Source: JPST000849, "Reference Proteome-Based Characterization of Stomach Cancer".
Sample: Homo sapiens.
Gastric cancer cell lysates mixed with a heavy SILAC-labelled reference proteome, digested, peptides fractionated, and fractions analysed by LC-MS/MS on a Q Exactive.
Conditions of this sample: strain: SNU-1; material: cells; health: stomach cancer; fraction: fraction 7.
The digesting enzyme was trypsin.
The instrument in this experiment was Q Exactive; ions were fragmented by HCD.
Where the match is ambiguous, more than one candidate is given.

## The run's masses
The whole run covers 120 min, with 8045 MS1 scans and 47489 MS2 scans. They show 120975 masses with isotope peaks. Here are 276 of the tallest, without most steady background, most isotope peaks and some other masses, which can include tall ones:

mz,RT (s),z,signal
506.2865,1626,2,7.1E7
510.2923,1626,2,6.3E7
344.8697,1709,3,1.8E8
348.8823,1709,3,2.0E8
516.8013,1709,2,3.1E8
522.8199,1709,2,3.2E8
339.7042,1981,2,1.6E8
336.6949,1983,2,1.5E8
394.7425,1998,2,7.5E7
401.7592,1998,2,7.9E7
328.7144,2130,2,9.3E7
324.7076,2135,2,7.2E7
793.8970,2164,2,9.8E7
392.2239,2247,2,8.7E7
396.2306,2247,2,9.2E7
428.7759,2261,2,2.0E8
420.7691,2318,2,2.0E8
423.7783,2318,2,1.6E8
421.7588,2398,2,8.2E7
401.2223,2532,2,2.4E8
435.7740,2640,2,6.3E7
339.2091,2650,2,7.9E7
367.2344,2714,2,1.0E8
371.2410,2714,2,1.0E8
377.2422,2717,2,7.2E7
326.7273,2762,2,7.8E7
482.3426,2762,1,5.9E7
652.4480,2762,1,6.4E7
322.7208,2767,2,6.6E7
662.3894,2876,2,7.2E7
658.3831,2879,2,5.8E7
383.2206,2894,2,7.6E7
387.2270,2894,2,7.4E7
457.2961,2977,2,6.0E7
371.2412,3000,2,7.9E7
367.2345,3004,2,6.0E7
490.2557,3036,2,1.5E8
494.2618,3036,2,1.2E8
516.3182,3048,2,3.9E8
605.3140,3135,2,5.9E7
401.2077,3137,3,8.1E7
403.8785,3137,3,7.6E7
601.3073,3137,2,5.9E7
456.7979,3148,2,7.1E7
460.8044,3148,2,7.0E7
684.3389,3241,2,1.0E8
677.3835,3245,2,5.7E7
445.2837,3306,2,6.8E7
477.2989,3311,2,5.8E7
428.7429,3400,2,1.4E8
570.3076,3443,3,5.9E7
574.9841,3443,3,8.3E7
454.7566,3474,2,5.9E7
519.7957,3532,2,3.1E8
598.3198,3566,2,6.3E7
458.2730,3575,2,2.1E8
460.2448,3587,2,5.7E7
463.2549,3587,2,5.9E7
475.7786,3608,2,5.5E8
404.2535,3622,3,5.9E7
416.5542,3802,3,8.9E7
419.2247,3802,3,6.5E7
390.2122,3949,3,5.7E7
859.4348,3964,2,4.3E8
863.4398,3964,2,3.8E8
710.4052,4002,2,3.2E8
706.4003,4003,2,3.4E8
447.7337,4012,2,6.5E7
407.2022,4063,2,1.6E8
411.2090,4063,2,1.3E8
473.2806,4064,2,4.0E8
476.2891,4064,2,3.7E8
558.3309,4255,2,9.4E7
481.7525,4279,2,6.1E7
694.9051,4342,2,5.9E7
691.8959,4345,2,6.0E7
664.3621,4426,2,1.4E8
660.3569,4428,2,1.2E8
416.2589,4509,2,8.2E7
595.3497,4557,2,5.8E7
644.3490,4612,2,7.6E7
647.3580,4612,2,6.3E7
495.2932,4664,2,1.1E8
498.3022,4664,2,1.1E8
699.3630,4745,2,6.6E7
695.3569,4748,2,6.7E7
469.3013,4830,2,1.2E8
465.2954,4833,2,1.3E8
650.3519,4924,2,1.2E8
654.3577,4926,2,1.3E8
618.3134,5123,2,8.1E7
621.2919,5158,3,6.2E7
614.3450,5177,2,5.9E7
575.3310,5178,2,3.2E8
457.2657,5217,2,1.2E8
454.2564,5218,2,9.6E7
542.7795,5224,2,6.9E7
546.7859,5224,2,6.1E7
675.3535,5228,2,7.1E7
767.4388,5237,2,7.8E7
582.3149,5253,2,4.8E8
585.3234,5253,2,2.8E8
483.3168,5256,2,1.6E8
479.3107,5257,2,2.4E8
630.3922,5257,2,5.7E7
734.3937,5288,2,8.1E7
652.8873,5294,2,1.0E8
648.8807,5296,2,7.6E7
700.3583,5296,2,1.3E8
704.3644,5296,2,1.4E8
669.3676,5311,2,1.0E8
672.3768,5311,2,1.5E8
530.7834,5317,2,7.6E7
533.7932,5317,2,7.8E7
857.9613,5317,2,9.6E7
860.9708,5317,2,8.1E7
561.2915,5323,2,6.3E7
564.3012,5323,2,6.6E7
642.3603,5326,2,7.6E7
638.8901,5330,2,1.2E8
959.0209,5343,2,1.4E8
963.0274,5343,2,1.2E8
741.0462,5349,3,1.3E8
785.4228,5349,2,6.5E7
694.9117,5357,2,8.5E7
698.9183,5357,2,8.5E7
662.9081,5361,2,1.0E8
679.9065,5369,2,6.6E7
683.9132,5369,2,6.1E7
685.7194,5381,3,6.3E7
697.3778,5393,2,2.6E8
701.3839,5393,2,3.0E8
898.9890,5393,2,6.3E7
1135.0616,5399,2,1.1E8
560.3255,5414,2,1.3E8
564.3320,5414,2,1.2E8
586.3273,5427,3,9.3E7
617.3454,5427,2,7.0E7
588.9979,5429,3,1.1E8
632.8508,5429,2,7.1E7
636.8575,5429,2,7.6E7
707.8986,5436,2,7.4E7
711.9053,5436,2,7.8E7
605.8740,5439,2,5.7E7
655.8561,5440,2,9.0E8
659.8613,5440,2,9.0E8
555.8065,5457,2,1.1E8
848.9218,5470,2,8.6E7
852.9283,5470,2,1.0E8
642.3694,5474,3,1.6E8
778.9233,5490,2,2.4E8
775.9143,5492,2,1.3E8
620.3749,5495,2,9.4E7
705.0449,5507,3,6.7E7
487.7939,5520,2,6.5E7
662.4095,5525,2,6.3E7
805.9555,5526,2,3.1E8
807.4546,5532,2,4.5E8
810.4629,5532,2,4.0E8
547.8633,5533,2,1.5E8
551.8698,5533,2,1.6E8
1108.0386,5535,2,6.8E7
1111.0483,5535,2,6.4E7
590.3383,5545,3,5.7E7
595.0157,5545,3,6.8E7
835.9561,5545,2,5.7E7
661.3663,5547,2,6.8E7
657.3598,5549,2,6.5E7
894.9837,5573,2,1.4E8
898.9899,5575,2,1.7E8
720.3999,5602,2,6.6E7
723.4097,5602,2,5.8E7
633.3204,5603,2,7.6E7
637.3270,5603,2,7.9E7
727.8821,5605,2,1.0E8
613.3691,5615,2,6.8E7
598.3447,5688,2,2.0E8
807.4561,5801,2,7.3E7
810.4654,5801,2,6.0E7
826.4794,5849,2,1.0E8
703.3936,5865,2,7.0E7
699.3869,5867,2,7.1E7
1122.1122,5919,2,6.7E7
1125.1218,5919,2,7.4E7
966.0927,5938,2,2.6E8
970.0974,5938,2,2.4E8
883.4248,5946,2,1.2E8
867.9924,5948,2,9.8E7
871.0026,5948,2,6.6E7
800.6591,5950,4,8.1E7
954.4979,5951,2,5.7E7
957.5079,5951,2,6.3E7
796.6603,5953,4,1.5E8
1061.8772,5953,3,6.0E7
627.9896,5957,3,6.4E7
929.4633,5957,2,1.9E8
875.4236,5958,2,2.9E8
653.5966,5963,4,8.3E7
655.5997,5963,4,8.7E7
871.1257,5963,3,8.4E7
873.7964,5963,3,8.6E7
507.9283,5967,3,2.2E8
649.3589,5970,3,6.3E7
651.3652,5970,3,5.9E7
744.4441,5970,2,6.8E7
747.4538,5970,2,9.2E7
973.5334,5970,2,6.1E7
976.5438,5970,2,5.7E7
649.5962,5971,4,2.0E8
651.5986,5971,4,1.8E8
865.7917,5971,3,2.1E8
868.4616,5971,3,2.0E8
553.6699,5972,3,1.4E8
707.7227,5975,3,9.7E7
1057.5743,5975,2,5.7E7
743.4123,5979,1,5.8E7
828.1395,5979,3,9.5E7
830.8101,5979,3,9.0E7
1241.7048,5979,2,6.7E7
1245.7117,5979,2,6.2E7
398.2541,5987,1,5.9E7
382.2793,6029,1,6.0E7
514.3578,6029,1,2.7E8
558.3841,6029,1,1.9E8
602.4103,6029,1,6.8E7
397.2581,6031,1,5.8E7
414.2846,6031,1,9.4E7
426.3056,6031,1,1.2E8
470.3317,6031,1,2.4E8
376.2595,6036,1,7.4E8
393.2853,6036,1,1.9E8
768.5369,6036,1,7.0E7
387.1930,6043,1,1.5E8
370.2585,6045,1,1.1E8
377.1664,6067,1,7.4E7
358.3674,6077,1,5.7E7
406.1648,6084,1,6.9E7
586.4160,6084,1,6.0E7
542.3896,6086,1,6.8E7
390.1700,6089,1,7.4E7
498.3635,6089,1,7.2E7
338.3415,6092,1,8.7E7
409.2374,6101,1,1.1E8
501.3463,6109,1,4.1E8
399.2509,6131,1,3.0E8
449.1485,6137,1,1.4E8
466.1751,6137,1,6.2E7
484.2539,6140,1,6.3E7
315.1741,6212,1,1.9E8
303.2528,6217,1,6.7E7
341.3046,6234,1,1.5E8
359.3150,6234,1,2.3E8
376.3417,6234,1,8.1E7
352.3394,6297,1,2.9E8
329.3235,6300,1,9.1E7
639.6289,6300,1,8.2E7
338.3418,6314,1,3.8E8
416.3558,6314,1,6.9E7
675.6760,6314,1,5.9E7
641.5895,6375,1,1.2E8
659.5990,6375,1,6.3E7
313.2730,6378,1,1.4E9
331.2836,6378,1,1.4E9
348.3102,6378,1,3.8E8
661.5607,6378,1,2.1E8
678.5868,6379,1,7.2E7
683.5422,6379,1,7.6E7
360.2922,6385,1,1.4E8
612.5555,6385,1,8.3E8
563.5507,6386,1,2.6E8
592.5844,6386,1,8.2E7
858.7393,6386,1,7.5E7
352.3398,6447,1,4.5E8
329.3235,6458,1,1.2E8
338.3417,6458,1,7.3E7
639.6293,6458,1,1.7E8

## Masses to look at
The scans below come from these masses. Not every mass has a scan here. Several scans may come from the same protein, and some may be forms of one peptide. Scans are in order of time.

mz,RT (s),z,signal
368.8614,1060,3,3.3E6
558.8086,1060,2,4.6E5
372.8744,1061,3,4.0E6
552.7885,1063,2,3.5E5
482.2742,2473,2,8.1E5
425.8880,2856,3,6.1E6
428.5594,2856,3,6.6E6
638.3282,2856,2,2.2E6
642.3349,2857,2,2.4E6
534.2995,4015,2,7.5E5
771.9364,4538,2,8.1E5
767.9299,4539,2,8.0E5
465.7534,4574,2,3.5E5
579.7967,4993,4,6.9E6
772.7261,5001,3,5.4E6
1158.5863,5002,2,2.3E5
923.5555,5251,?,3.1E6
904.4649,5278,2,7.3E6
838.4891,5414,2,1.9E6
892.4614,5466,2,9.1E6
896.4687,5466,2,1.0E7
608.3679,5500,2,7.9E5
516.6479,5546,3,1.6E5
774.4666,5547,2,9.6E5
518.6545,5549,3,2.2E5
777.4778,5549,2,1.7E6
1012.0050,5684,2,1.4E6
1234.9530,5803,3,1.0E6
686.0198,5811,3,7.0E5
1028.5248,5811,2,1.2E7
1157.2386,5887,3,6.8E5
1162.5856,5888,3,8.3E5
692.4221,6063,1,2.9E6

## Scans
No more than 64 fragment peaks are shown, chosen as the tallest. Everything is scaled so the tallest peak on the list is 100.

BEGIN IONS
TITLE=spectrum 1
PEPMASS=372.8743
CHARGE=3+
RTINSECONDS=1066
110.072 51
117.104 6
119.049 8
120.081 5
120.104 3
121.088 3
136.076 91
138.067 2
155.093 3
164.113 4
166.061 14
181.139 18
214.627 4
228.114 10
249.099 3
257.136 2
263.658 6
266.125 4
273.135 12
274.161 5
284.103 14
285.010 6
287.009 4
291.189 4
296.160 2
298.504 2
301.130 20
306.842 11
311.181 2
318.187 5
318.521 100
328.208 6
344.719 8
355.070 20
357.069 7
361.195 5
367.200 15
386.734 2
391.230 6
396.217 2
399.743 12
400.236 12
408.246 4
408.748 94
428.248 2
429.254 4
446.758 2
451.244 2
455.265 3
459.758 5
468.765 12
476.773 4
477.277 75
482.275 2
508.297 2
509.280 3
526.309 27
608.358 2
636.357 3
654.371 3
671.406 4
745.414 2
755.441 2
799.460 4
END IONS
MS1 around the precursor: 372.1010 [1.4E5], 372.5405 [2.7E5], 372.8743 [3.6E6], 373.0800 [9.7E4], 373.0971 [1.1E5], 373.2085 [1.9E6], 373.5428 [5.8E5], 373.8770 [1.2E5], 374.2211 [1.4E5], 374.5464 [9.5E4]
Marked peaks: 181.139 = y1, 328.208 = y2, 429.254 = y3, 526.309 = y4, 263.658 = y4++, 344.719 = y5++, 408.748 = y6++, 477.277 = y7++, 318.521 = y7+++, 301.130 = b2, 296.160 = b4++, 164.113 = y1-NH3, 311.181 = y2-NH3, 508.297 = y4-H2O, 509.280 = y4-NH3, 671.406 = y5-NH3, 799.460 = y6-NH3, 399.743 = y6-H2O++, 400.236 = y6-NH3++, 468.765 = y7-NH3++, 273.135 = a2, 367.200 = p-NH3+++, 266.125 = int. HQ, 291.189 = int. QR(+6.02), 428.248 = int. HQR(+6.02), 110.072 = immonium H, 120.081 = immonium F, 136.076 = immonium Y
Peptide matches:
1. YHQR(+6.02)PTFR(+6.02) (0.99)
Source protein: Filamin-B (FLNB, O75369)

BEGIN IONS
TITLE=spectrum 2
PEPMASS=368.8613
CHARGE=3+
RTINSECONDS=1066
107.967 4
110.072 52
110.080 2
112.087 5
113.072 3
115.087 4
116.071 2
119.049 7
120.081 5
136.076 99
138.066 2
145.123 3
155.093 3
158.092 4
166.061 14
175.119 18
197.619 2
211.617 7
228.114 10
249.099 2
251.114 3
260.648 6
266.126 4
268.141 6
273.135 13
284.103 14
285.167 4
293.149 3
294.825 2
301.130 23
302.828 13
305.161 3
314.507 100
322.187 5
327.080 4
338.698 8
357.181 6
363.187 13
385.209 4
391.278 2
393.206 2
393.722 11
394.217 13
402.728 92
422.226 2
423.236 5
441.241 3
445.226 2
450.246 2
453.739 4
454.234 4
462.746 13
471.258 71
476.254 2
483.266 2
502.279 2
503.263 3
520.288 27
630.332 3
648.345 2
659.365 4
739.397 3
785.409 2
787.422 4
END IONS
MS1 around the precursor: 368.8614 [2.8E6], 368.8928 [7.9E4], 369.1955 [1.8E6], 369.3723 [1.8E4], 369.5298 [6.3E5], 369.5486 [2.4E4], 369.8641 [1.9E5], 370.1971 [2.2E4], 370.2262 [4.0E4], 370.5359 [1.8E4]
Relative to scan 1, the neutral mass is about 12.04 Da lighter. Recurring here: that scan's b2. Shifted by that mass, divided by the ion's charge: that scan's y5++ to 338.698, y6++ to 402.728, y7++ to 471.258, y7+++ to 314.507.
Marked peaks: 175.119 = y1, 322.187 = y2, 423.236 = y3, 520.288 = y4, 260.648 = y4++, 338.698 = y5++, 402.728 = y6++, 471.258 = y7++, 314.507 = y7+++, 301.130 = b2, 293.149 = b4++, 158.092 = y1-NH3, 305.161 = y2-NH3, 502.279 = y4-H2O, 503.263 = y4-NH3, 659.365 = y5-NH3, 787.422 = y6-NH3, 393.722 = y6-H2O++, 394.217 = y6-NH3++, 462.746 = y7-NH3++, 273.135 = a2, 363.187 = p-NH3+++, 266.126 = int. HQ, 285.167 = int. QR, 422.226 = int. HQR, 483.266 = int. QRPT, 110.072 = immonium H, 112.087 = immonium R-NH3, 120.081 = immonium F, 136.076 = immonium Y
Peptide matches:
1. YHQRPTFR (0.99)
Source protein: Filamin-B (FLNB, O75369)

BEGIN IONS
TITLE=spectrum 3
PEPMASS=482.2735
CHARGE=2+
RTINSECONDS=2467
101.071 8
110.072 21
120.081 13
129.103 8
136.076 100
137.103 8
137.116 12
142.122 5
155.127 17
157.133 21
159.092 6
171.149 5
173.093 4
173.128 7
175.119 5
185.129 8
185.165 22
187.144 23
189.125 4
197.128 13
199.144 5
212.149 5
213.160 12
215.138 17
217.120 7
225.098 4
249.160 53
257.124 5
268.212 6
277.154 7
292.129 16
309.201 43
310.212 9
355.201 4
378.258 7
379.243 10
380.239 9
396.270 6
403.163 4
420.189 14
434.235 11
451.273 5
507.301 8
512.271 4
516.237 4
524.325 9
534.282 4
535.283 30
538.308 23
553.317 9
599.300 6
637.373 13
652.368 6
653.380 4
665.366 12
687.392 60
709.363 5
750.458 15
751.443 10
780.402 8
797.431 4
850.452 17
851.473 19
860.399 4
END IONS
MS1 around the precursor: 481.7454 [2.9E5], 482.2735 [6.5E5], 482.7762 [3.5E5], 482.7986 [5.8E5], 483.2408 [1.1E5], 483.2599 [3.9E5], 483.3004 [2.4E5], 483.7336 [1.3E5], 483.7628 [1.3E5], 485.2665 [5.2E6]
Marked peaks: 155.127 = y1, 268.212 = y2, 396.270 = y3, 524.325 = y4, 687.392 = y5, 850.452 = y6, 277.154 = b2, 137.116 = y1-H2O, 378.258 = y3-H2O, 379.243 = y3-NH3, 507.301 = y4-NH3, 249.160 = a2, 420.189 = int. YQQ, 101.071 = immonium Q, 136.076 = immonium Y
Peptide matches:
1. LYYQQLK(+8.01) (0.99)
Source protein: Ubiquitin carboxyl-terminal hydrolase 7 (USP7, Q93009)

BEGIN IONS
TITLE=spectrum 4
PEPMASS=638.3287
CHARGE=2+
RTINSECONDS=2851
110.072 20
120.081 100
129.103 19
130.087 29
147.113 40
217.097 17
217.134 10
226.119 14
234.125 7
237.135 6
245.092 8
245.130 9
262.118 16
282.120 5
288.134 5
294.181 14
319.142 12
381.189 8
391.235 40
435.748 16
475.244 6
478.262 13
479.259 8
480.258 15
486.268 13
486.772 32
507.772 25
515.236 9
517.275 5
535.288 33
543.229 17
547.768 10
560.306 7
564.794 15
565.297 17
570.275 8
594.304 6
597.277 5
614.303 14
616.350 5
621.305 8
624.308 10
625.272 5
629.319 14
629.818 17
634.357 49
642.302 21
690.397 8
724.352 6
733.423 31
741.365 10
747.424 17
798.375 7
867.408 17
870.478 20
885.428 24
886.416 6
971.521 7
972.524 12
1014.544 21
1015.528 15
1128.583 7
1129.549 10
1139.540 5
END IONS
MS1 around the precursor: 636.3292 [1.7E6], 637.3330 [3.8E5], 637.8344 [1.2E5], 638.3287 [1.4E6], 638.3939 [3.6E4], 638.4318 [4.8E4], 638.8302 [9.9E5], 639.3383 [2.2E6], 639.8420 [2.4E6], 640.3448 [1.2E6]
Marked peaks: 147.113 = y1, 294.181 = y2, 391.235 = y3, 478.262 = y4, 535.288 = y5, 634.357 = y6, 733.423 = y7, 870.478 = y8, 435.748 = y8++, 479.259 = y9++, 1014.544 = y10, 507.772 = y10++, 1128.583 = y11, 564.794 = y11++, 262.118 = b2, 319.142 = b3, 543.229 = b5, 642.302 = b6, 741.365 = b7, 798.375 = b8, 885.428 = b9, 1129.549 = b11, 129.103 = y1-H2O, 130.087 = y1-NH3, 517.275 = y5-H2O, 616.350 = y6-H2O, 245.092 = b2-NH3, 625.272 = b6-NH3, 724.352 = b7-NH3, 867.408 = b9-H2O, 234.125 = a2, 515.236 = a5, 614.303 = a6, 629.319 = p-H2O++, 629.818 = p-NH3++, 217.134 = int. PF-CO, 237.135 = int. HV, 245.130 = int. PF, 282.120 = int. GSH, 381.189 = int. GSHV, 110.072 = immonium H, 120.081 = immonium F, 565.297 = y11++ isotope
Peptide matches:
1. FNGSHVVGSPFK (0.99)
Source protein: Filamin-B (FLNB, O75369)

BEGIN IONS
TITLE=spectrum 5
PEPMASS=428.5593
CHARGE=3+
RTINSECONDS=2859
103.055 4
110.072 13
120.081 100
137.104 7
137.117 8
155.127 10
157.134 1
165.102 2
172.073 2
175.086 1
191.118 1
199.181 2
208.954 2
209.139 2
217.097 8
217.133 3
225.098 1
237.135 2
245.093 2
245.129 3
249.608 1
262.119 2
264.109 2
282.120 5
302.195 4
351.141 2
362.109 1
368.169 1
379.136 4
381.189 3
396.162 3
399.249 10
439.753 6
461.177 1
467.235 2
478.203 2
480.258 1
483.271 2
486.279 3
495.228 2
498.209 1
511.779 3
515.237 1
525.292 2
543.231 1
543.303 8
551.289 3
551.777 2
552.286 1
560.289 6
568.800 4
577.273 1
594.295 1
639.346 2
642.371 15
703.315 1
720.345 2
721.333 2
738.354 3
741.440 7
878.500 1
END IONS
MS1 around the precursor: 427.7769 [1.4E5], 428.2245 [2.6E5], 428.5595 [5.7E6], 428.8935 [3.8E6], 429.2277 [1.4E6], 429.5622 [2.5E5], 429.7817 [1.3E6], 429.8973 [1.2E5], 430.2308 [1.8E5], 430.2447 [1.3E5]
Relative to scan 4, the neutral mass is about 8.01 Da heavier. The peaks in common include scan 4's b2 and b5. Moved by the same mass: scan 4's y1 to 155.127, y2 to 302.195, y3 to 399.249, y4 to 486.279, y5 to 543.303.
Marked peaks: 155.127 = y1, 302.195 = y2, 399.249 = y3, 486.279 = y4, 543.303 = y5, 642.371 = y6, 741.440 = y7, 878.500 = y8, 439.753 = y8++, 483.271 = y9++, 511.779 = y10++, 568.800 = y11++, 262.119 = b2, 543.231 = b5, 137.117 = y1-H2O, 525.292 = y5-H2O, 560.289 = y11-NH3++, 245.093 = b2-NH3, 515.237 = a5, 172.073 = int. NG, 209.139 = int. HV-CO, 217.133 = int. PF-CO, 225.098 = int. SH, 237.135 = int. HV, 245.129 = int. PF, 264.109 = int. GSH-H2O, 282.120 = int. GSH, 381.189 = int. GSHV, 396.162 = int. NGSH, 110.072 = immonium H, 120.081 = immonium F
Peptide matches:
1. FNGSHVVGSPFK(+8.01) (0.99)
Source protein: Filamin-B (FLNB, O75369)

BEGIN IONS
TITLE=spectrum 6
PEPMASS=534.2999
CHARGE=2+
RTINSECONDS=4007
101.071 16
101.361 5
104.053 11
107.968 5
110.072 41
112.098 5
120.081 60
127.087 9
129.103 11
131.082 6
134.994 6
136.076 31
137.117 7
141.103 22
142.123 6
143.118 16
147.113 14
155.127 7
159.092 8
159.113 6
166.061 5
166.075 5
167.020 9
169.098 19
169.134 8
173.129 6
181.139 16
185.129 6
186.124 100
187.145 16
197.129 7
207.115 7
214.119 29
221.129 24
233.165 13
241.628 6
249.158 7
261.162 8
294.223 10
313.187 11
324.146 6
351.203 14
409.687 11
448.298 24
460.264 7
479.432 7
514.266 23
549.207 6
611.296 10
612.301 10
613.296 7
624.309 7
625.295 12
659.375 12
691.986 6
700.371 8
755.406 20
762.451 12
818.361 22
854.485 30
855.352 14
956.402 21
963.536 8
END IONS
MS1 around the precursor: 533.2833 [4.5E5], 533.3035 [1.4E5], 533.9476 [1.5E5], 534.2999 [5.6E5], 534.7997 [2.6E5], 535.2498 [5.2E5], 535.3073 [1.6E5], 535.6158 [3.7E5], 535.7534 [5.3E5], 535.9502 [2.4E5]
Marked peaks: 147.113 = y1, 351.203 = y3, 514.266 = y4, 755.406 = y6, 854.485 = y7, 214.119 = b2, 313.187 = b3, 129.103 = y1-H2O, 625.295 = y5-NH3, 700.371 = b6-NH3, 186.124 = a2, 101.071 = immonium Q, 120.081 = immonium F, 136.076 = immonium Y
Peptide matches:
1. NVVLQYGFK (0.95)
Source protein: Carnosine N-methyltransferase (CARNMT1, Q8N4J0)

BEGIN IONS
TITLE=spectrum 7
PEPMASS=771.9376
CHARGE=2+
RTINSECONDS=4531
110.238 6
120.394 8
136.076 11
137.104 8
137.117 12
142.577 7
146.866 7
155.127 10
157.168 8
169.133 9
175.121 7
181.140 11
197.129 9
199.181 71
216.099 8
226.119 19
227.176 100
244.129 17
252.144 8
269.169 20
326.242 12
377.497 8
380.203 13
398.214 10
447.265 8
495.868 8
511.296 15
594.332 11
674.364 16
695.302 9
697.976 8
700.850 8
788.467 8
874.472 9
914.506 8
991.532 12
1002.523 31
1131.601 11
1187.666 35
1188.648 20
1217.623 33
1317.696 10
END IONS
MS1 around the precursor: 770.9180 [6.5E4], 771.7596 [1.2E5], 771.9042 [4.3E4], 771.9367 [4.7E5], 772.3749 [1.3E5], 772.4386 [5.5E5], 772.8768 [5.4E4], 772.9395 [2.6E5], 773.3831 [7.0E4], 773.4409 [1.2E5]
Marked peaks: 155.127 = y1, 269.169 = y2, 398.214 = y3, 511.296 = y4, 674.364 = y5, 874.472 = y7, 1002.523 = y9, 1217.623 = y11, 227.176 = b2, 326.242 = b3, 137.117 = y1-H2O, 252.144 = y2-NH3, 380.203 = y3-H2O, 199.181 = a2, 216.099 = int. SQ, 136.076 = immonium Y
Peptide matches:
1. LLVSQGASIYIENK(+8.01) (0.99)
Source protein: 26S proteasome non-ATPase regulatory subunit 10 (PSMD10, O75832)

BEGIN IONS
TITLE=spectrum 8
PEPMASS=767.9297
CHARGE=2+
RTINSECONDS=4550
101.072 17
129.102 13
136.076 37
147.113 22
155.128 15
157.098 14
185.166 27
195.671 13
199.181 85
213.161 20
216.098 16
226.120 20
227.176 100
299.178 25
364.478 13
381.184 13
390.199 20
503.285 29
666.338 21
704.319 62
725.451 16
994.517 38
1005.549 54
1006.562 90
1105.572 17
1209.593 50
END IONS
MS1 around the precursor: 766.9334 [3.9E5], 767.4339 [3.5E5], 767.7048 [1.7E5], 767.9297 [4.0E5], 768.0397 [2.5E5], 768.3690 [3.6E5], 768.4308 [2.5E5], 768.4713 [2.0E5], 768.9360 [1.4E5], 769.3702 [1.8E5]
Compared with scan 7, this peptide measures about 8.02 Da lighter. Recurring here: scan 7's b2. Shifted by that mass: that scan's y1 to 147.113, y3 to 390.199, y4 to 503.285, y5 to 666.338, y9 to 994.517.
Marked peaks: 147.113 = y1, 390.199 = y3, 503.285 = y4, 666.338 = y5, 994.517 = y9, 1209.593 = y11, 227.176 = b2, 129.102 = y1-H2O, 1105.572 = y10-NH3, 199.181 = a2, 185.166 = int. LV-CO, 213.161 = int. LV, 216.098 = int. SQ, 101.072 = immonium Q, 136.076 = immonium Y
Peptide matches:
1. LLVSQGASIYIENK (0.99)
Source protein: 26S proteasome non-ATPase regulatory subunit 10 (PSMD10, O75832)

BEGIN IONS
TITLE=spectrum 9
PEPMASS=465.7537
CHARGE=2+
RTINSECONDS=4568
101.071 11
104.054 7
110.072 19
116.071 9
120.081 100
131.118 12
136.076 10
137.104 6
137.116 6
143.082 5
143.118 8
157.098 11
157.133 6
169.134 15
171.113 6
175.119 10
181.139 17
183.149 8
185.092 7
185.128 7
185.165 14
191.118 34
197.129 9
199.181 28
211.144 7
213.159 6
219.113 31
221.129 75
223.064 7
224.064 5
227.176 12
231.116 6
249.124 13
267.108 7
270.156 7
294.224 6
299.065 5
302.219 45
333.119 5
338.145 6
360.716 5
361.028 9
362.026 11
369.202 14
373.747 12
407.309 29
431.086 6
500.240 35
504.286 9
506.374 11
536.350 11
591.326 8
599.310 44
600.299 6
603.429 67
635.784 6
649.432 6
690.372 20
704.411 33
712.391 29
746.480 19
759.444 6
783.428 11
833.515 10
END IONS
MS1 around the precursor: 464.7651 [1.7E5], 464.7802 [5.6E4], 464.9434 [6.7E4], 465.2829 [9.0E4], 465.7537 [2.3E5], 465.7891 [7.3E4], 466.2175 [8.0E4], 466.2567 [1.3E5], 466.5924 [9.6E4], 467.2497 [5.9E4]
Marked peaks: 181.139 = y1, 369.202 = y3, 500.240 = y4, 599.310 = y5, 712.391 = y6, 783.428 = y7, 219.113 = b2, 191.118 = a2, 104.054 = immonium M, 120.081 = immonium F
Peptide matches:
1. FAIVMMGR(+6.02) (0.99)
Source protein: Ubiquitin carboxyl-terminal hydrolase 7 (USP7, Q93009)

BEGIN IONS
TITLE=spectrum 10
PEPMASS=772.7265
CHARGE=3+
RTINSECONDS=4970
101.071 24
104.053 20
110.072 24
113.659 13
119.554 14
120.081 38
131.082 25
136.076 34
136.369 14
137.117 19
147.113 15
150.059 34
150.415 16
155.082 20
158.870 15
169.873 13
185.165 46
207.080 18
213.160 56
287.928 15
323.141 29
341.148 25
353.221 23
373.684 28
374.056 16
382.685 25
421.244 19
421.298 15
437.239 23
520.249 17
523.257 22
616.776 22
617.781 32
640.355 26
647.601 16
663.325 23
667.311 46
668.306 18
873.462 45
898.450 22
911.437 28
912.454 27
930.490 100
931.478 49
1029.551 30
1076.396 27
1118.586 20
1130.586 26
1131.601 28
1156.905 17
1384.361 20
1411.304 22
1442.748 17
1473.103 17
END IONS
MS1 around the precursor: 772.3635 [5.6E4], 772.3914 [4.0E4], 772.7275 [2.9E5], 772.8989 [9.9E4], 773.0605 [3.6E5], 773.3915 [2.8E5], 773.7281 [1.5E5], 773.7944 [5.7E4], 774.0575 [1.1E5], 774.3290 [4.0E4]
Marked peaks: 663.325 = y7, 873.462 = y9, 437.239 = y9++, 930.490 = y10, 1029.551 = y11, 1130.586 = y12, 323.141 = b3, 523.257 = b5, 667.311 = b7, 382.685 = b8++, 911.437 = b9, 520.249 = b10++, 137.117 = y1-H2O, 373.684 = b8-H2O++, 101.071 = immonium Q, 110.072 = immonium H, 120.081 = immonium F
Peptide matches:
1. GQHVTGSPFQFTVGPLGEGGAHK(+8.01) (0.99)
Source protein: Filamin-B (FLNB, O75369)

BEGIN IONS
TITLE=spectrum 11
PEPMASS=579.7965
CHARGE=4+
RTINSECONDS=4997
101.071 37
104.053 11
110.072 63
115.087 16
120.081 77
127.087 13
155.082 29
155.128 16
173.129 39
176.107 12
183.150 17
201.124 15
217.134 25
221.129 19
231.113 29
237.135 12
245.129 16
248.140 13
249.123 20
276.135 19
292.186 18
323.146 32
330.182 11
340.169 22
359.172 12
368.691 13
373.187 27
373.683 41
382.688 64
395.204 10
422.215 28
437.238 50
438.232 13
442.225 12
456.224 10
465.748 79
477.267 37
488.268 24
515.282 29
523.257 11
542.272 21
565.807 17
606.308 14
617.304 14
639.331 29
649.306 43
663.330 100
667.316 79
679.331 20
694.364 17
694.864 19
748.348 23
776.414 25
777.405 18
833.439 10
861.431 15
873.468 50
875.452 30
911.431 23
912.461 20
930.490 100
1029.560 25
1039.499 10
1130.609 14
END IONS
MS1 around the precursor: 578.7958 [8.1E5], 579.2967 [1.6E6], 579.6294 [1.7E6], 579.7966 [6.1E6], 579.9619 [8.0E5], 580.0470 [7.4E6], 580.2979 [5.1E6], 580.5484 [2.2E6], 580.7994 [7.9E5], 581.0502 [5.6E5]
The same neutral mass as scan 10, in a different charge state and at about the same time. Shared peaks include that scan's b8++, b9, y7, y9, y9++, y10, y11 and y12.
Marked peaks: 155.128 = y1, 292.186 = y2, 477.267 = y5, 606.308 = y6, 663.330 = y7, 776.414 = y8, 873.468 = y9, 437.238 = y9++, 930.490 = y10, 465.748 = y10++, 1029.560 = y11, 515.282 = y11++, 1130.609 = y12, 565.807 = y12++, 323.146 = b3, 422.215 = b4, 667.316 = b7, 382.688 = b8++, 911.431 = b9, 456.224 = b9++, 1039.499 = b10, 694.364 = y14-H2O++, 694.864 = y14-NH3++, 649.306 = b7-H2O, 373.683 = b8-H2O++, 127.087 = int. GP-CO, 155.082 = int. GP, 173.129 = int. VT-CO, 201.124 = int. VT, 217.134 = int. PF-CO, 221.129 = int. FT-CO, 231.113 = int. FT-H2O, 237.135 = int. HV, 245.129 = int. PF, 248.140 = int. FQ-CO, 249.123 = int. FT, 276.135 = int. FQ, 373.187 = int. PFQ, 395.204 = int. HVTG, 101.071 = immonium Q, 110.072 = immonium H, 120.081 = immonium F
Peptide matches:
1. GQHVTGSPFQFTVGPLGEGGAHK(+8.01) (0.99)
Source protein: Filamin-B (FLNB, O75369)

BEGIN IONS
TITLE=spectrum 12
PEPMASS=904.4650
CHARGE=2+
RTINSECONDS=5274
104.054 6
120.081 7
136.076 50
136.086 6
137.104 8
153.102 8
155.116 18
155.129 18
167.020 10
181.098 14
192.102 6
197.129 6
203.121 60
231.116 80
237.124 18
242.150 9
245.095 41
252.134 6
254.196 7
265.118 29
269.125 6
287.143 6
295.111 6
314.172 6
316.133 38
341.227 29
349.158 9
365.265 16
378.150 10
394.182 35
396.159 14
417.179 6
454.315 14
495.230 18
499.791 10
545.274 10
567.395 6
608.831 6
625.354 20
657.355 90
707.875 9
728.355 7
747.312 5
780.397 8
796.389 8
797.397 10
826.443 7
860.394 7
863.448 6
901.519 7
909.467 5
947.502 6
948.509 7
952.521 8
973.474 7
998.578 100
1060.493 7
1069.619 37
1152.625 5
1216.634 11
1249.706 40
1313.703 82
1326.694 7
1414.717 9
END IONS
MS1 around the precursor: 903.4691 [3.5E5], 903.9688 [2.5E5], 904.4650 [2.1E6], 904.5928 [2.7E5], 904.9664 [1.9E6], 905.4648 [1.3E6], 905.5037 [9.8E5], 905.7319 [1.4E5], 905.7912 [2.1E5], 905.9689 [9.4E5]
Marked peaks: 155.129 = y1, 254.196 = y2, 341.227 = y3, 454.315 = y4, 567.395 = y5, 901.519 = y8, 998.578 = y9, 499.791 = y9++, 1069.619 = y10, 1216.634 = y11, 608.831 = y11++, 1313.703 = y12, 657.355 = y12++, 707.875 = y13++, 231.116 = b2, 394.182 = b3, 495.230 = b4, 1249.706 = y12-CH4SO, 625.354 = y12-CH4SO++, 780.397 = y14-H2O++, 203.121 = a2, 237.124 = int. YT-CO, 245.095 = int. PM(+15.99), 265.118 = int. YT, 269.125 = int. PGN, 295.111 = int. MY, 316.133 = int. PM(+15.99)A, 378.150 = int. MYT-H2O, 396.159 = int. MYT, 417.179 = int. TPM(+15.99)A, 545.274 = int. PGNYL, 104.054 = immonium M, 136.076 = immonium Y
Peptide matches:
1. VMYTPM(+15.99)APGNYLISVK(+8.01) (0.99)
Source protein: Filamin-B (FLNB, O75369)

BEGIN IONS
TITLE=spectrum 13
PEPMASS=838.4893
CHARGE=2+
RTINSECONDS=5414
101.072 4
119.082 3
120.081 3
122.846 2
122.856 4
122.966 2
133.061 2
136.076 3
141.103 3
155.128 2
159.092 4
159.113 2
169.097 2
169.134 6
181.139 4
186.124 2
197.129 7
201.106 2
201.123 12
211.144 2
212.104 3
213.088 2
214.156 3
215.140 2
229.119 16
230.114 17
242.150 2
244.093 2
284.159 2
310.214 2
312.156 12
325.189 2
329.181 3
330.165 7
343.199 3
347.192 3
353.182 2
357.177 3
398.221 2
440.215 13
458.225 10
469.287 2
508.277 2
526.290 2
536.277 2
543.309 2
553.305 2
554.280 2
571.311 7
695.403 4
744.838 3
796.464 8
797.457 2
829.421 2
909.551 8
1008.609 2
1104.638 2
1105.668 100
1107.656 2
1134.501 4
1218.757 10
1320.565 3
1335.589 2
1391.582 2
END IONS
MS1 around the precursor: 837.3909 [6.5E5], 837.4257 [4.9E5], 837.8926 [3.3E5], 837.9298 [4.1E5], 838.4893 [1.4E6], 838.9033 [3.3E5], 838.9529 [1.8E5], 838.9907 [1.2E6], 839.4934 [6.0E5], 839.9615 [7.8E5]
Marked peaks: 181.139 = y1, 695.403 = y6, 796.464 = y7, 909.551 = y8, 1008.609 = y9, 1105.668 = y10, 1218.757 = y11, 229.119 = b2, 330.165 = b3, 458.225 = b4, 571.311 = b5, 312.156 = b3-H2O, 440.215 = b4-H2O, 553.305 = b5-H2O, 554.280 = b5-NH3, 201.123 = a2, 169.134 = int. PV-CO, 197.129 = int. PV, 211.144 = int. LP, 212.104 = int. TQ-H2O, 214.156 = int. QL-CO, 215.140 = int. LT, 230.114 = int. TQ, 242.150 = int. QL, 310.214 = int. LPV, 325.189 = int. LTQ-H2O, 329.181 = int. NTI, 343.199 = int. LTQ, 101.072 = immonium Q
Peptide matches:
1. DLTQLPVITSNTIVR(+6.02) (0.99)
Source protein: Protein transport protein Sec24B (SEC24B, O95487)

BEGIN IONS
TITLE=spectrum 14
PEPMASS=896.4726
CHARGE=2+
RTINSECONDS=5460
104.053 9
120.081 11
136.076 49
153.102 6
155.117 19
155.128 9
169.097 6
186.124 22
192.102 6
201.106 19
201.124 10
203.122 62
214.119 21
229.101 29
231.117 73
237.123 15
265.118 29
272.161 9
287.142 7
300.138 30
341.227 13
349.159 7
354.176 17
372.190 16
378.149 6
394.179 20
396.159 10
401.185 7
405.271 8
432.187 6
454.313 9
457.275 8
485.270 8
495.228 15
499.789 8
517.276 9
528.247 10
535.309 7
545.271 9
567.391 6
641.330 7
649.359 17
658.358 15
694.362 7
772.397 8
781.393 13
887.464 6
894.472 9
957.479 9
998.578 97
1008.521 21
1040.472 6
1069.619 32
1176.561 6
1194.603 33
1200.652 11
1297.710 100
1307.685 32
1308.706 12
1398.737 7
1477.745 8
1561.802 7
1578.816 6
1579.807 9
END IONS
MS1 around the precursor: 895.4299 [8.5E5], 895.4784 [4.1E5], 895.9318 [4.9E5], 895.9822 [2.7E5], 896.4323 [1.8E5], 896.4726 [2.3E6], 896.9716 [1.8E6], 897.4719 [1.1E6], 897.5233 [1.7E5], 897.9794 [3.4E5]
Compared with scan 12, the neutral mass is about 15.98 Da lighter. Shared peaks include scan 12's b4, y1, y3, y4, y5, y9, y9++ and y10. Moved by the same mass, divided by the ion's charge: scan 12's y11 to 1200.652, y12 to 1297.710, y12++ to 649.359.
Marked peaks: 155.128 = y1, 341.227 = y3, 454.313 = y4, 567.391 = y5, 998.578 = y9, 499.789 = y9++, 1069.619 = y10, 535.309 = y10++, 1200.652 = y11, 1297.710 = y12, 649.359 = y12++, 1398.737 = y13, 1561.802 = y14, 231.117 = b2, 394.179 = b3, 495.228 = b4, 772.397 = y14-H2O++, 203.122 = a2, 887.464 = p-H2O++, 169.097 = int. AP, 201.106 = int. PM-CO, 201.124 = int. IS, 229.101 = int. PM, 237.123 = int. YT-CO, 265.118 = int. YT, 300.138 = int. PMA, 378.149 = int. MYT-H2O, 396.159 = int. MYT, 401.185 = int. TPMA, 432.187 = int. PGNY, 545.271 = int. PGNYL, 658.358 = int. PGNYLI, 104.053 = immonium M, 136.076 = immonium Y
Peptide matches:
1. VMYTPMAPGNYLISVK(+8.01) (0.90)
Source protein: Filamin-B (FLNB, O75369)

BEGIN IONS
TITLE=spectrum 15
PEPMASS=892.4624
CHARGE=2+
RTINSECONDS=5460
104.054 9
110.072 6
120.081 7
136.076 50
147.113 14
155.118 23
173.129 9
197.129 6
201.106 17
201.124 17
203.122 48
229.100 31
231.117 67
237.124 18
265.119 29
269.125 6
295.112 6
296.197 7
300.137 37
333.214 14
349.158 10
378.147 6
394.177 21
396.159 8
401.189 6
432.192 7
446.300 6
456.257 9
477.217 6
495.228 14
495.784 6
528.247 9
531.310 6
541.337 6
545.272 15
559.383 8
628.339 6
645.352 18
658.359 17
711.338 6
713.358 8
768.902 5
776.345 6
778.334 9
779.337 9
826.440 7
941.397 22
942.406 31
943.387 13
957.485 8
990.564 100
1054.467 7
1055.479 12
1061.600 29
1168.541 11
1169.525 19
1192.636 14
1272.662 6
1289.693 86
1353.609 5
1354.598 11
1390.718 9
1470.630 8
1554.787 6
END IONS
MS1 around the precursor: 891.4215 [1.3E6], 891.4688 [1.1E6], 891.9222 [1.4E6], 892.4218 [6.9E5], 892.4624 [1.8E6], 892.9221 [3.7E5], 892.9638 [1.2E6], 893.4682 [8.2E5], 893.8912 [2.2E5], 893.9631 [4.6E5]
Against scan 14, this peptide measures about 8.02 Da lighter. Recurring here: scan 14's b2, b3 and b4. Shifted by that mass, divided by the ion's charge: that scan's y3 to 333.214, y4 to 446.300, y5 to 559.383, y9 to 990.564, y9++ to 495.784.
Marked peaks: 147.113 = y1, 333.214 = y3, 446.300 = y4, 559.383 = y5, 990.564 = y9, 495.784 = y9++, 1061.600 = y10, 1192.636 = y11, 1289.693 = y12, 645.352 = y12++, 231.117 = b2, 394.177 = b3, 495.228 = b4, 1272.662 = y12-NH3, 477.217 = b4-H2O, 776.345 = b7-H2O, 203.122 = a2, 173.129 = int. IS-CO, 201.106 = int. PM-CO, 201.124 = int. IS, 229.100 = int. PM, 237.124 = int. YT-CO, 265.119 = int. YT, 269.125 = int. PGN, 295.112 = int. MY, 300.137 = int. PMA, 378.147 = int. MYT-H2O, 396.159 = int. MYT, 401.189 = int. TPMA, 432.192 = int. PGNY, 545.272 = int. PGNYL, 658.359 = int. PGNYLI, 104.054 = immonium M, 136.076 = immonium Y
Peptide matches:
1. VMYTPMAPGNYLISVK (0.99)
Source protein: Filamin-B (FLNB, O75369)

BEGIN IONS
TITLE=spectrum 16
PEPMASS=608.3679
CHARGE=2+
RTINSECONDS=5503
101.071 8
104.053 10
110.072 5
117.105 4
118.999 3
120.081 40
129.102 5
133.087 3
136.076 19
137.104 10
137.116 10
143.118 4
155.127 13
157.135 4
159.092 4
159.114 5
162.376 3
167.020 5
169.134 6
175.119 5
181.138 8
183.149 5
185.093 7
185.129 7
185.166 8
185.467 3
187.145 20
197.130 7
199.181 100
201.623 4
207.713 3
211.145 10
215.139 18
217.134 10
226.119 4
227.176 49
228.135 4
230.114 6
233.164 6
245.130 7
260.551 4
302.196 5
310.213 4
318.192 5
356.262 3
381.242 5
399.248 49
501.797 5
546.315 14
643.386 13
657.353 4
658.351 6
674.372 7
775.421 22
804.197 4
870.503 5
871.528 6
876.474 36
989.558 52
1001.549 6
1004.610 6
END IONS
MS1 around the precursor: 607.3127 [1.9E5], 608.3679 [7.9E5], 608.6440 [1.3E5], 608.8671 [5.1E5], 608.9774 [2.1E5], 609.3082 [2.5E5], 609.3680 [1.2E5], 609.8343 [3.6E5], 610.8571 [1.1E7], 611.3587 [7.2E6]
Marked peaks: 155.127 = y1, 302.196 = y2, 399.248 = y3, 546.315 = y4, 674.372 = y5, 775.421 = y6, 876.474 = y7, 989.558 = y8, 227.176 = b2, 137.116 = y1-H2O, 657.353 = y5-NH3, 199.181 = a2, 187.145 = int. LT-CO, 197.130 = int. LT-H2O, 215.139 = int. LT, 217.134 = int. FP-CO, 230.114 = int. TQ, 245.130 = int. FP, 101.071 = immonium Q, 120.081 = immonium F
Peptide matches:
1. LLLTTQFPFK(+8.01) (0.99)
Source protein: Origin recognition complex subunit 3 (ORC3, Q9UBD5)

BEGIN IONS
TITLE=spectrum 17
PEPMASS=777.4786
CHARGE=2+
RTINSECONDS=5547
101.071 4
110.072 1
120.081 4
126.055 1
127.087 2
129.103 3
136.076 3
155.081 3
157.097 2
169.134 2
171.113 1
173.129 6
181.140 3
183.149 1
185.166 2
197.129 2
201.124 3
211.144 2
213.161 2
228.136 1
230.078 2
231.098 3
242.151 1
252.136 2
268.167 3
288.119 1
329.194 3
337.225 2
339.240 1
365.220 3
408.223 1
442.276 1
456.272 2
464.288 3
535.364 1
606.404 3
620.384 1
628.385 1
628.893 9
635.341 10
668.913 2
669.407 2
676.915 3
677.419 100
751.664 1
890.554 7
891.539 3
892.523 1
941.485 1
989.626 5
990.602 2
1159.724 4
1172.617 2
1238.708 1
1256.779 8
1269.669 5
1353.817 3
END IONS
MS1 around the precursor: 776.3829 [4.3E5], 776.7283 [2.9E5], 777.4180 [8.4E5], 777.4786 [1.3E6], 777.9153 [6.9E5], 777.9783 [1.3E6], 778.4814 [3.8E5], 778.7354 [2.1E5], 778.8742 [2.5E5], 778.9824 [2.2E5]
Marked peaks: 181.140 = y1, 535.364 = y4, 606.404 = y5, 890.554 = y8, 989.626 = y9, 1159.724 = y11, 1256.779 = y12, 628.893 = y12++, 1353.817 = y13, 677.419 = y13++, 201.124 = b2, 620.384 = y12-NH3++, 668.913 = y13-NH3++, 173.129 = a2, 127.087 = int. PG-CO, 155.081 = int. PG, 171.113 = int. GL, 183.149 = int. IP-CO, 185.166 = int. LV-CO, 211.144 = int. IP, 213.161 = int. LV, 242.151 = int. LQ, 252.136 = int. PPG, 268.167 = int. PGL, 365.220 = int. IPPG, 464.288 = int. PPGLV, 101.071 = immonium Q
Peptide matches:
1. SIPPGLVNGLALQLR(+6.02) (0.99)
Source protein: BH3-interacting domain death agonist (BID, P55957)

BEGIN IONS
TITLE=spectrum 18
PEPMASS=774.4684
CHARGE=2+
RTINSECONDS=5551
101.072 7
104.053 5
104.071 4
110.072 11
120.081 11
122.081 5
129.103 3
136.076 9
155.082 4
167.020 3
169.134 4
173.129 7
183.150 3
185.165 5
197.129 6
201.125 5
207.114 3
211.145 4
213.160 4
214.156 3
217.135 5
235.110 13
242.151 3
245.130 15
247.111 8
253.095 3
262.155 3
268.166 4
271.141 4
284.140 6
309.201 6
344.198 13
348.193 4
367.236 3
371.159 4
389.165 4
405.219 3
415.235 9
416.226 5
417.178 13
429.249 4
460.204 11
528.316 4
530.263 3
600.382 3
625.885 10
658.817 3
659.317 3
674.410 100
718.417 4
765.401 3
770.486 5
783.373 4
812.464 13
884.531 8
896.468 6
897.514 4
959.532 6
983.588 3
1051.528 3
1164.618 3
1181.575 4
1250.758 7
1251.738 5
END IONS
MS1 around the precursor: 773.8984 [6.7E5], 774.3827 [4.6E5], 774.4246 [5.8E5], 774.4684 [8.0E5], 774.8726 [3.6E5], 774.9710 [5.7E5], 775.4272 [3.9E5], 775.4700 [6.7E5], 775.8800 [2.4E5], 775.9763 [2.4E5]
Compared with scan 17, this peptide measures about 6.02 Da lighter. Recurring here: scan 17's b2. Shifted by that mass, divided by the ion's charge: that scan's y5 to 600.382, y8 to 884.531, y9 to 983.588, y12 to 1250.758, y12++ to 625.885.
Marked peaks: 600.382 = y5, 770.486 = y7, 884.531 = y8, 983.588 = y9, 1250.758 = y12, 625.885 = y12++, 674.410 = y13++, 201.125 = b2, 173.129 = a2, 242.151 = int. GLA, 268.166 = int. PGL, 271.141 = int. VNG, 367.236 = int. PGLV, 101.072 = immonium Q
Peptide matches:
1. SIPPGLVNGLALQLR (0.90)
Source protein: BH3-interacting domain death agonist (BID, P55957)

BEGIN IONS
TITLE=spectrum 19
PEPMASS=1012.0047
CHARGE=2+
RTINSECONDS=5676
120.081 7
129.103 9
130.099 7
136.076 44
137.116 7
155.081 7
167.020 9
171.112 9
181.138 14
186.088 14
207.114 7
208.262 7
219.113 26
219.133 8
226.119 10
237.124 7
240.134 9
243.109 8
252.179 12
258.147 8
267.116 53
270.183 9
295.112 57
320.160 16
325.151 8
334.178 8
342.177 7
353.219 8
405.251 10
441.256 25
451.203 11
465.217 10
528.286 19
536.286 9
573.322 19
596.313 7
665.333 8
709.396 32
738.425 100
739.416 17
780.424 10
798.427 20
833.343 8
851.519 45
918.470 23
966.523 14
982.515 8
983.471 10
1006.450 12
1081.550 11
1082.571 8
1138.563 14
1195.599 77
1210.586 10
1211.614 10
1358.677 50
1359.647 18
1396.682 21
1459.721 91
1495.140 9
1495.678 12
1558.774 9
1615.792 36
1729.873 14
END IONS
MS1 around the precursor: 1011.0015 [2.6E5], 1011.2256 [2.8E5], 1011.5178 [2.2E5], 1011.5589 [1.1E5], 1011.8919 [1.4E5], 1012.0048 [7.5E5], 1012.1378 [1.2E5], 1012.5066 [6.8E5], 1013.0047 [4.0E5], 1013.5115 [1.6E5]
Marked peaks: 181.138 = y1, 441.256 = y3, 528.286 = y4, 738.425 = y6, 851.519 = y7, 966.523 = y8, 1081.550 = y9, 1138.563 = y10, 1195.599 = y11, 1358.677 = y12, 1459.721 = y13, 1558.774 = y14, 1615.792 = y15, 295.112 = b2, 465.217 = b4, 665.333 = b6, 267.116 = a2, 171.112 = int. IG, 240.134 = int. GVT-H2O, 258.147 = int. GVT, 270.183 = int. IGV, 136.076 = immonium Y
Peptide matches:
1. YMIGVTYGGDDIPLSPYR(+6.02) (0.99)
Source protein: Filamin-B (FLNB, O75369)

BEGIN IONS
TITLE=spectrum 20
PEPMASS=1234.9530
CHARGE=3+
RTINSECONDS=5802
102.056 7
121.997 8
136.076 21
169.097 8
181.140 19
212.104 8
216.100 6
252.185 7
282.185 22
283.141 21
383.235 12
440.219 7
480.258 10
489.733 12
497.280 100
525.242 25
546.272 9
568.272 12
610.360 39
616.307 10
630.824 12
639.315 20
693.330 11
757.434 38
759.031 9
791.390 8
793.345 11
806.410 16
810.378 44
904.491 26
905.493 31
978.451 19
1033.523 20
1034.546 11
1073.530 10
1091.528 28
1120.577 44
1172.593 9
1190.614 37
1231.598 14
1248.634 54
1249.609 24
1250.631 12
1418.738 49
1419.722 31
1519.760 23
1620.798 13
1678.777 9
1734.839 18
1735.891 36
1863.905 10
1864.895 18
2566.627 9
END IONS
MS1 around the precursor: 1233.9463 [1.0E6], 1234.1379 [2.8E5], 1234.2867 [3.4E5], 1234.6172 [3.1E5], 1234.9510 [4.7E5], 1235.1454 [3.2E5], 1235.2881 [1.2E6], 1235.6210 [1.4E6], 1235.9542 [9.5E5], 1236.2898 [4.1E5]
Marked peaks: 181.140 = y1, 282.185 = y2, 383.235 = y3, 497.280 = y4, 610.360 = y5, 757.434 = y6, 904.491 = y7, 1033.523 = y8, 1120.577 = y9, 1248.634 = y10, 1418.738 = y12, 1519.760 = y13, 1863.905 = y17, 440.219 = b5, 568.272 = b6, 639.315 = b7, 810.378 = b9, 978.451 = b11, 1091.528 = b12, 1190.614 = b13, 480.258 = y4-NH3, 1231.598 = y10-NH3, 616.307 = y10-NH3++, 793.345 = b9-NH3, 1073.530 = b12-H2O, 1172.593 = b13-H2O, 169.097 = int. PA, 212.104 = int. NP, 216.100 = int. QS, 283.141 = int. PGQ, 525.242 = int. PGQAGN, 102.056 = immonium E, 136.076 = immonium Y, 1864.895 = y17 isotope
Peptide matches:
1. VGEPGQAGNPALVSAYGTGLEGGTTGIQSEFFINTTR(+6.02) (0.99)
Source protein: Filamin-B (FLNB, O75369)

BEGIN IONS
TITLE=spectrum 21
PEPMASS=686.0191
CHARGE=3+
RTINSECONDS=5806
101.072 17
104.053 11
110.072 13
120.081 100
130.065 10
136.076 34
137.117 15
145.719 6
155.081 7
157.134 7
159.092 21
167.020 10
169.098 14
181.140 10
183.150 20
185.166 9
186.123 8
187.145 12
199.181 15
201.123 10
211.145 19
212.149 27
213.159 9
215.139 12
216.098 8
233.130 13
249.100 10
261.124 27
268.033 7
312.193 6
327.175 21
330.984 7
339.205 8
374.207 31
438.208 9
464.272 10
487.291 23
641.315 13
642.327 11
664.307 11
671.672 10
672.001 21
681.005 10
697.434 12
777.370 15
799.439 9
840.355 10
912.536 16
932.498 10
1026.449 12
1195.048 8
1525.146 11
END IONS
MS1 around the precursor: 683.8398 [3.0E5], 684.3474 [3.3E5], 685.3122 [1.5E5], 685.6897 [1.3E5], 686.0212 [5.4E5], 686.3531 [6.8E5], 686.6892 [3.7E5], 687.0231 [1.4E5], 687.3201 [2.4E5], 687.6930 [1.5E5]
Marked peaks: 212.149 = y2, 327.175 = y3, 641.315 = y5, 211.145 = b2, 374.207 = b3, 487.291 = b4, 697.434 = b6, 912.536 = b8, 137.117 = y1-H2O, 438.208 = y4-NH3, 183.150 = a2, 187.145 = int. IT-CO, 215.139 = int. IT, 216.098 = int. TN, 233.130 = int. PY-CO, 261.124 = int. PY, 312.193 = int. PIT, 101.072 = immonium Q, 120.081 = immonium F, 136.076 = immonium Y, 159.092 = immonium W
Peptide matches:
1. IPYLPITNFNQNWQDGK(+8.01) (0.99)
Source protein: Filamin-B (FLNB, O75369)

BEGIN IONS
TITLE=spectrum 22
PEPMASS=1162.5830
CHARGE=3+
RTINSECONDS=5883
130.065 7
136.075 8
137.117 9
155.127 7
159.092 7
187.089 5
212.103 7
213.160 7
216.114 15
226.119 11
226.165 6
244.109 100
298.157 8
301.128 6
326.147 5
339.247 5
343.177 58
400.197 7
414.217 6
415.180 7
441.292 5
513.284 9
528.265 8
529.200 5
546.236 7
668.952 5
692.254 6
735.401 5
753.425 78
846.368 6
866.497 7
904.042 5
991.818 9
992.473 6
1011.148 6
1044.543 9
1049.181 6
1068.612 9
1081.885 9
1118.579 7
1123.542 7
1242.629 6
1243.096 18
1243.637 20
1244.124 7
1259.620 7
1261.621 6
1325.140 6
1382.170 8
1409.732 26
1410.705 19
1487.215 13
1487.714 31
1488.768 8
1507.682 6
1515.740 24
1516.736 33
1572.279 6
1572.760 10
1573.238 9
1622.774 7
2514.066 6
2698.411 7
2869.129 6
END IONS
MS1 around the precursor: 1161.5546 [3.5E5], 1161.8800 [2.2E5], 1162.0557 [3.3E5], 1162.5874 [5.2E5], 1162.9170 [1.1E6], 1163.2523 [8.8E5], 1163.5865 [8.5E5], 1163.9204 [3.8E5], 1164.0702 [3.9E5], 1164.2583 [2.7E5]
Marked peaks: 155.127 = y1, 226.165 = y2, 339.247 = y3, 753.425 = y7, 1068.612 = y10, 1409.732 = y13, 1044.543 = y19++, 1487.215 = y26++, 1515.740 = y27++, 1572.279 = y28++, 244.109 = b2, 343.177 = b3, 513.284 = b5, 137.117 = y1-H2O, 216.114 = a2, 212.103 = int. PN, 213.160 = int. VL, 326.147 = int. PNN, 415.180 = int. PSTE, 528.265 = int. PSTEL, 136.075 = immonium Y, 159.092 = immonium W, 1487.714 = y26++ isotope
Peptide matches:
1. GWVLGPNNYYSFASQQQK(+8.01)PEDTTIPSTELAK(+8.01) (0.90)
Source protein: 26S proteasome non-ATPase regulatory subunit 8 (PSMD8, P48556)

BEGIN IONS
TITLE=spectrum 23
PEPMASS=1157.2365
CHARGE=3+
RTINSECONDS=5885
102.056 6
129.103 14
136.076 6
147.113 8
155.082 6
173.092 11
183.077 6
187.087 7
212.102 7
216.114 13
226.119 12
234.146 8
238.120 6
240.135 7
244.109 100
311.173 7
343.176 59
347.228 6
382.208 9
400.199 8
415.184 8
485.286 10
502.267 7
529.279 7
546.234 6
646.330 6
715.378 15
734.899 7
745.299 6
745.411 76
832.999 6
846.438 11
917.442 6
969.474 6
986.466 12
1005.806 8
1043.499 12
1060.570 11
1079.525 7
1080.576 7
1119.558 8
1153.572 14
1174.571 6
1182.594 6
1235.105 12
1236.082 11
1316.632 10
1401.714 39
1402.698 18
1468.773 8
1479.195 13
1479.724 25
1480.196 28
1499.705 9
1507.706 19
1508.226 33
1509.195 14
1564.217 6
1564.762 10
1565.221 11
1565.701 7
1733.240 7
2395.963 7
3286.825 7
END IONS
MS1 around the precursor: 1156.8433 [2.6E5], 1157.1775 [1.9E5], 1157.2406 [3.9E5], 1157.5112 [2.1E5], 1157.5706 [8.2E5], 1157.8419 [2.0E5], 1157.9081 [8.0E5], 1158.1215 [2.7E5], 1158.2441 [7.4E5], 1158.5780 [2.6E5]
Against scan 22, this peptide measures about 16.04 Da lighter. Recurring here: that scan's b2 and b3. Shifted by that mass, divided by the ion's charge: that scan's y26++ to 1479.195, y27++ to 1507.706.
Marked peaks: 147.113 = y1, 745.411 = y7, 1060.570 = y10, 1401.714 = y13, 1153.572 = y21++, 1235.105 = y22++, 1316.632 = y23++, 1479.195 = y26++, 1507.706 = y27++, 244.109 = b2, 343.176 = b3, 129.103 = y1-H2O, 216.114 = a2, 155.082 = int. GP, 212.102 = int. PN, 382.208 = int. LGPN, 102.056 = immonium E, 136.076 = immonium Y
Peptide matches:
1. GWVLGPNNYYSFASQQQKPEDTTIPSTELAK (0.90)
Source protein: 26S proteasome non-ATPase regulatory subunit 8 (PSMD8, P48556)

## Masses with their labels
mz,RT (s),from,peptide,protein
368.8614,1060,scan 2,YHQRPTFR,FLNB
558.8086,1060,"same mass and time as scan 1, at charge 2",YHQR(+6.02)PTFR(+6.02),FLNB
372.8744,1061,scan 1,YHQR(+6.02)PTFR(+6.02),FLNB
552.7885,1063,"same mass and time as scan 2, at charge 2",YHQRPTFR,FLNB
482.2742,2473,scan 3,LYYQQLK(+8.01),USP7
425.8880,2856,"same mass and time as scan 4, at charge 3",FNGSHVVGSPFK,FLNB
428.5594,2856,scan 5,FNGSHVVGSPFK(+8.01),FLNB
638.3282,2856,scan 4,FNGSHVVGSPFK,FLNB
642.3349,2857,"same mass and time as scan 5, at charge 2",FNGSHVVGSPFK(+8.01),FLNB
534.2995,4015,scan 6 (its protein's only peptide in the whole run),NVVLQYGFK,CARNMT1 (rests on one peptide)
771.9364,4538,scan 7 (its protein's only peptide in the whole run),LLVSQGASIYIENK(+8.01),PSMD10 (rests on one peptide)
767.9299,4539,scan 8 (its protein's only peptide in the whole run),LLVSQGASIYIENK,PSMD10 (rests on one peptide)
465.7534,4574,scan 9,FAIVMMGR(+6.02),USP7
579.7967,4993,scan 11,GQHVTGSPFQFTVGPLGEGGAHK(+8.01),FLNB
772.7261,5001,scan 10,GQHVTGSPFQFTVGPLGEGGAHK(+8.01),FLNB
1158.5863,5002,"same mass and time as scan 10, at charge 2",GQHVTGSPFQFTVGPLGEGGAHK(+8.01),FLNB
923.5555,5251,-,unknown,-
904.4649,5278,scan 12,VMYTPM(+15.99)APGNYLISVK(+8.01),FLNB
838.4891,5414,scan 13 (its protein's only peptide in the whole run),DLTQLPVITSNTIVR(+6.02),SEC24B (rests on one peptide)
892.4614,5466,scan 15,VMYTPMAPGNYLISVK,FLNB
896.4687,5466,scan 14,VMYTPMAPGNYLISVK(+8.01),FLNB
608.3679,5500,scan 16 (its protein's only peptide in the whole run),LLLTTQFPFK(+8.01),ORC3 (rests on one peptide)
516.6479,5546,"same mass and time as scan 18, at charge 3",SIPPGLVNGLALQLR,BID
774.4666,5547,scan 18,SIPPGLVNGLALQLR,BID
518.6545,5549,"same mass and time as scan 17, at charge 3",SIPPGLVNGLALQLR(+6.02),BID
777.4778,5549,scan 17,SIPPGLVNGLALQLR(+6.02),BID
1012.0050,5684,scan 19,YMIGVTYGGDDIPLSPYR(+6.02),FLNB
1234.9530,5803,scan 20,VGEPGQAGNPALVSAYGTGLEGGTTGIQSEFFINTTR(+6.02),FLNB
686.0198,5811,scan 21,IPYLPITNFNQNWQDGK(+8.01),FLNB
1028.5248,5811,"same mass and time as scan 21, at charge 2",IPYLPITNFNQNWQDGK(+8.01),FLNB
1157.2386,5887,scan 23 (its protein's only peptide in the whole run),GWVLGPNNYYSFASQQQKPEDTTIPSTELAK,PSMD8 (rests on one peptide)
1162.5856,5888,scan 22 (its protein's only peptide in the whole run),GWVLGPNNYYSFASQQQK(+8.01)PEDTTIPSTELAK(+8.01),PSMD8 (rests on one peptide)
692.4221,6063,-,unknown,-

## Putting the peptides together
- Scans 1, 2, 4, 5, 10, 11, 12, 14, 15, 19, 20 and 21: 7 peptides of Filamin-B (FLNB, O75369). These scans cover residues 66-73, 153-169, 1588-1605, 2173-2195, 2361-2372, 2375-2411 and 2440-2455 of its 2602 residues.
- Scans 3 and 9: 2 peptides of Ubiquitin carboxyl-terminal hydrolase 7 (USP7, Q93009). These scans cover residues 876-882 and 1040-1047 of its 1102 residues.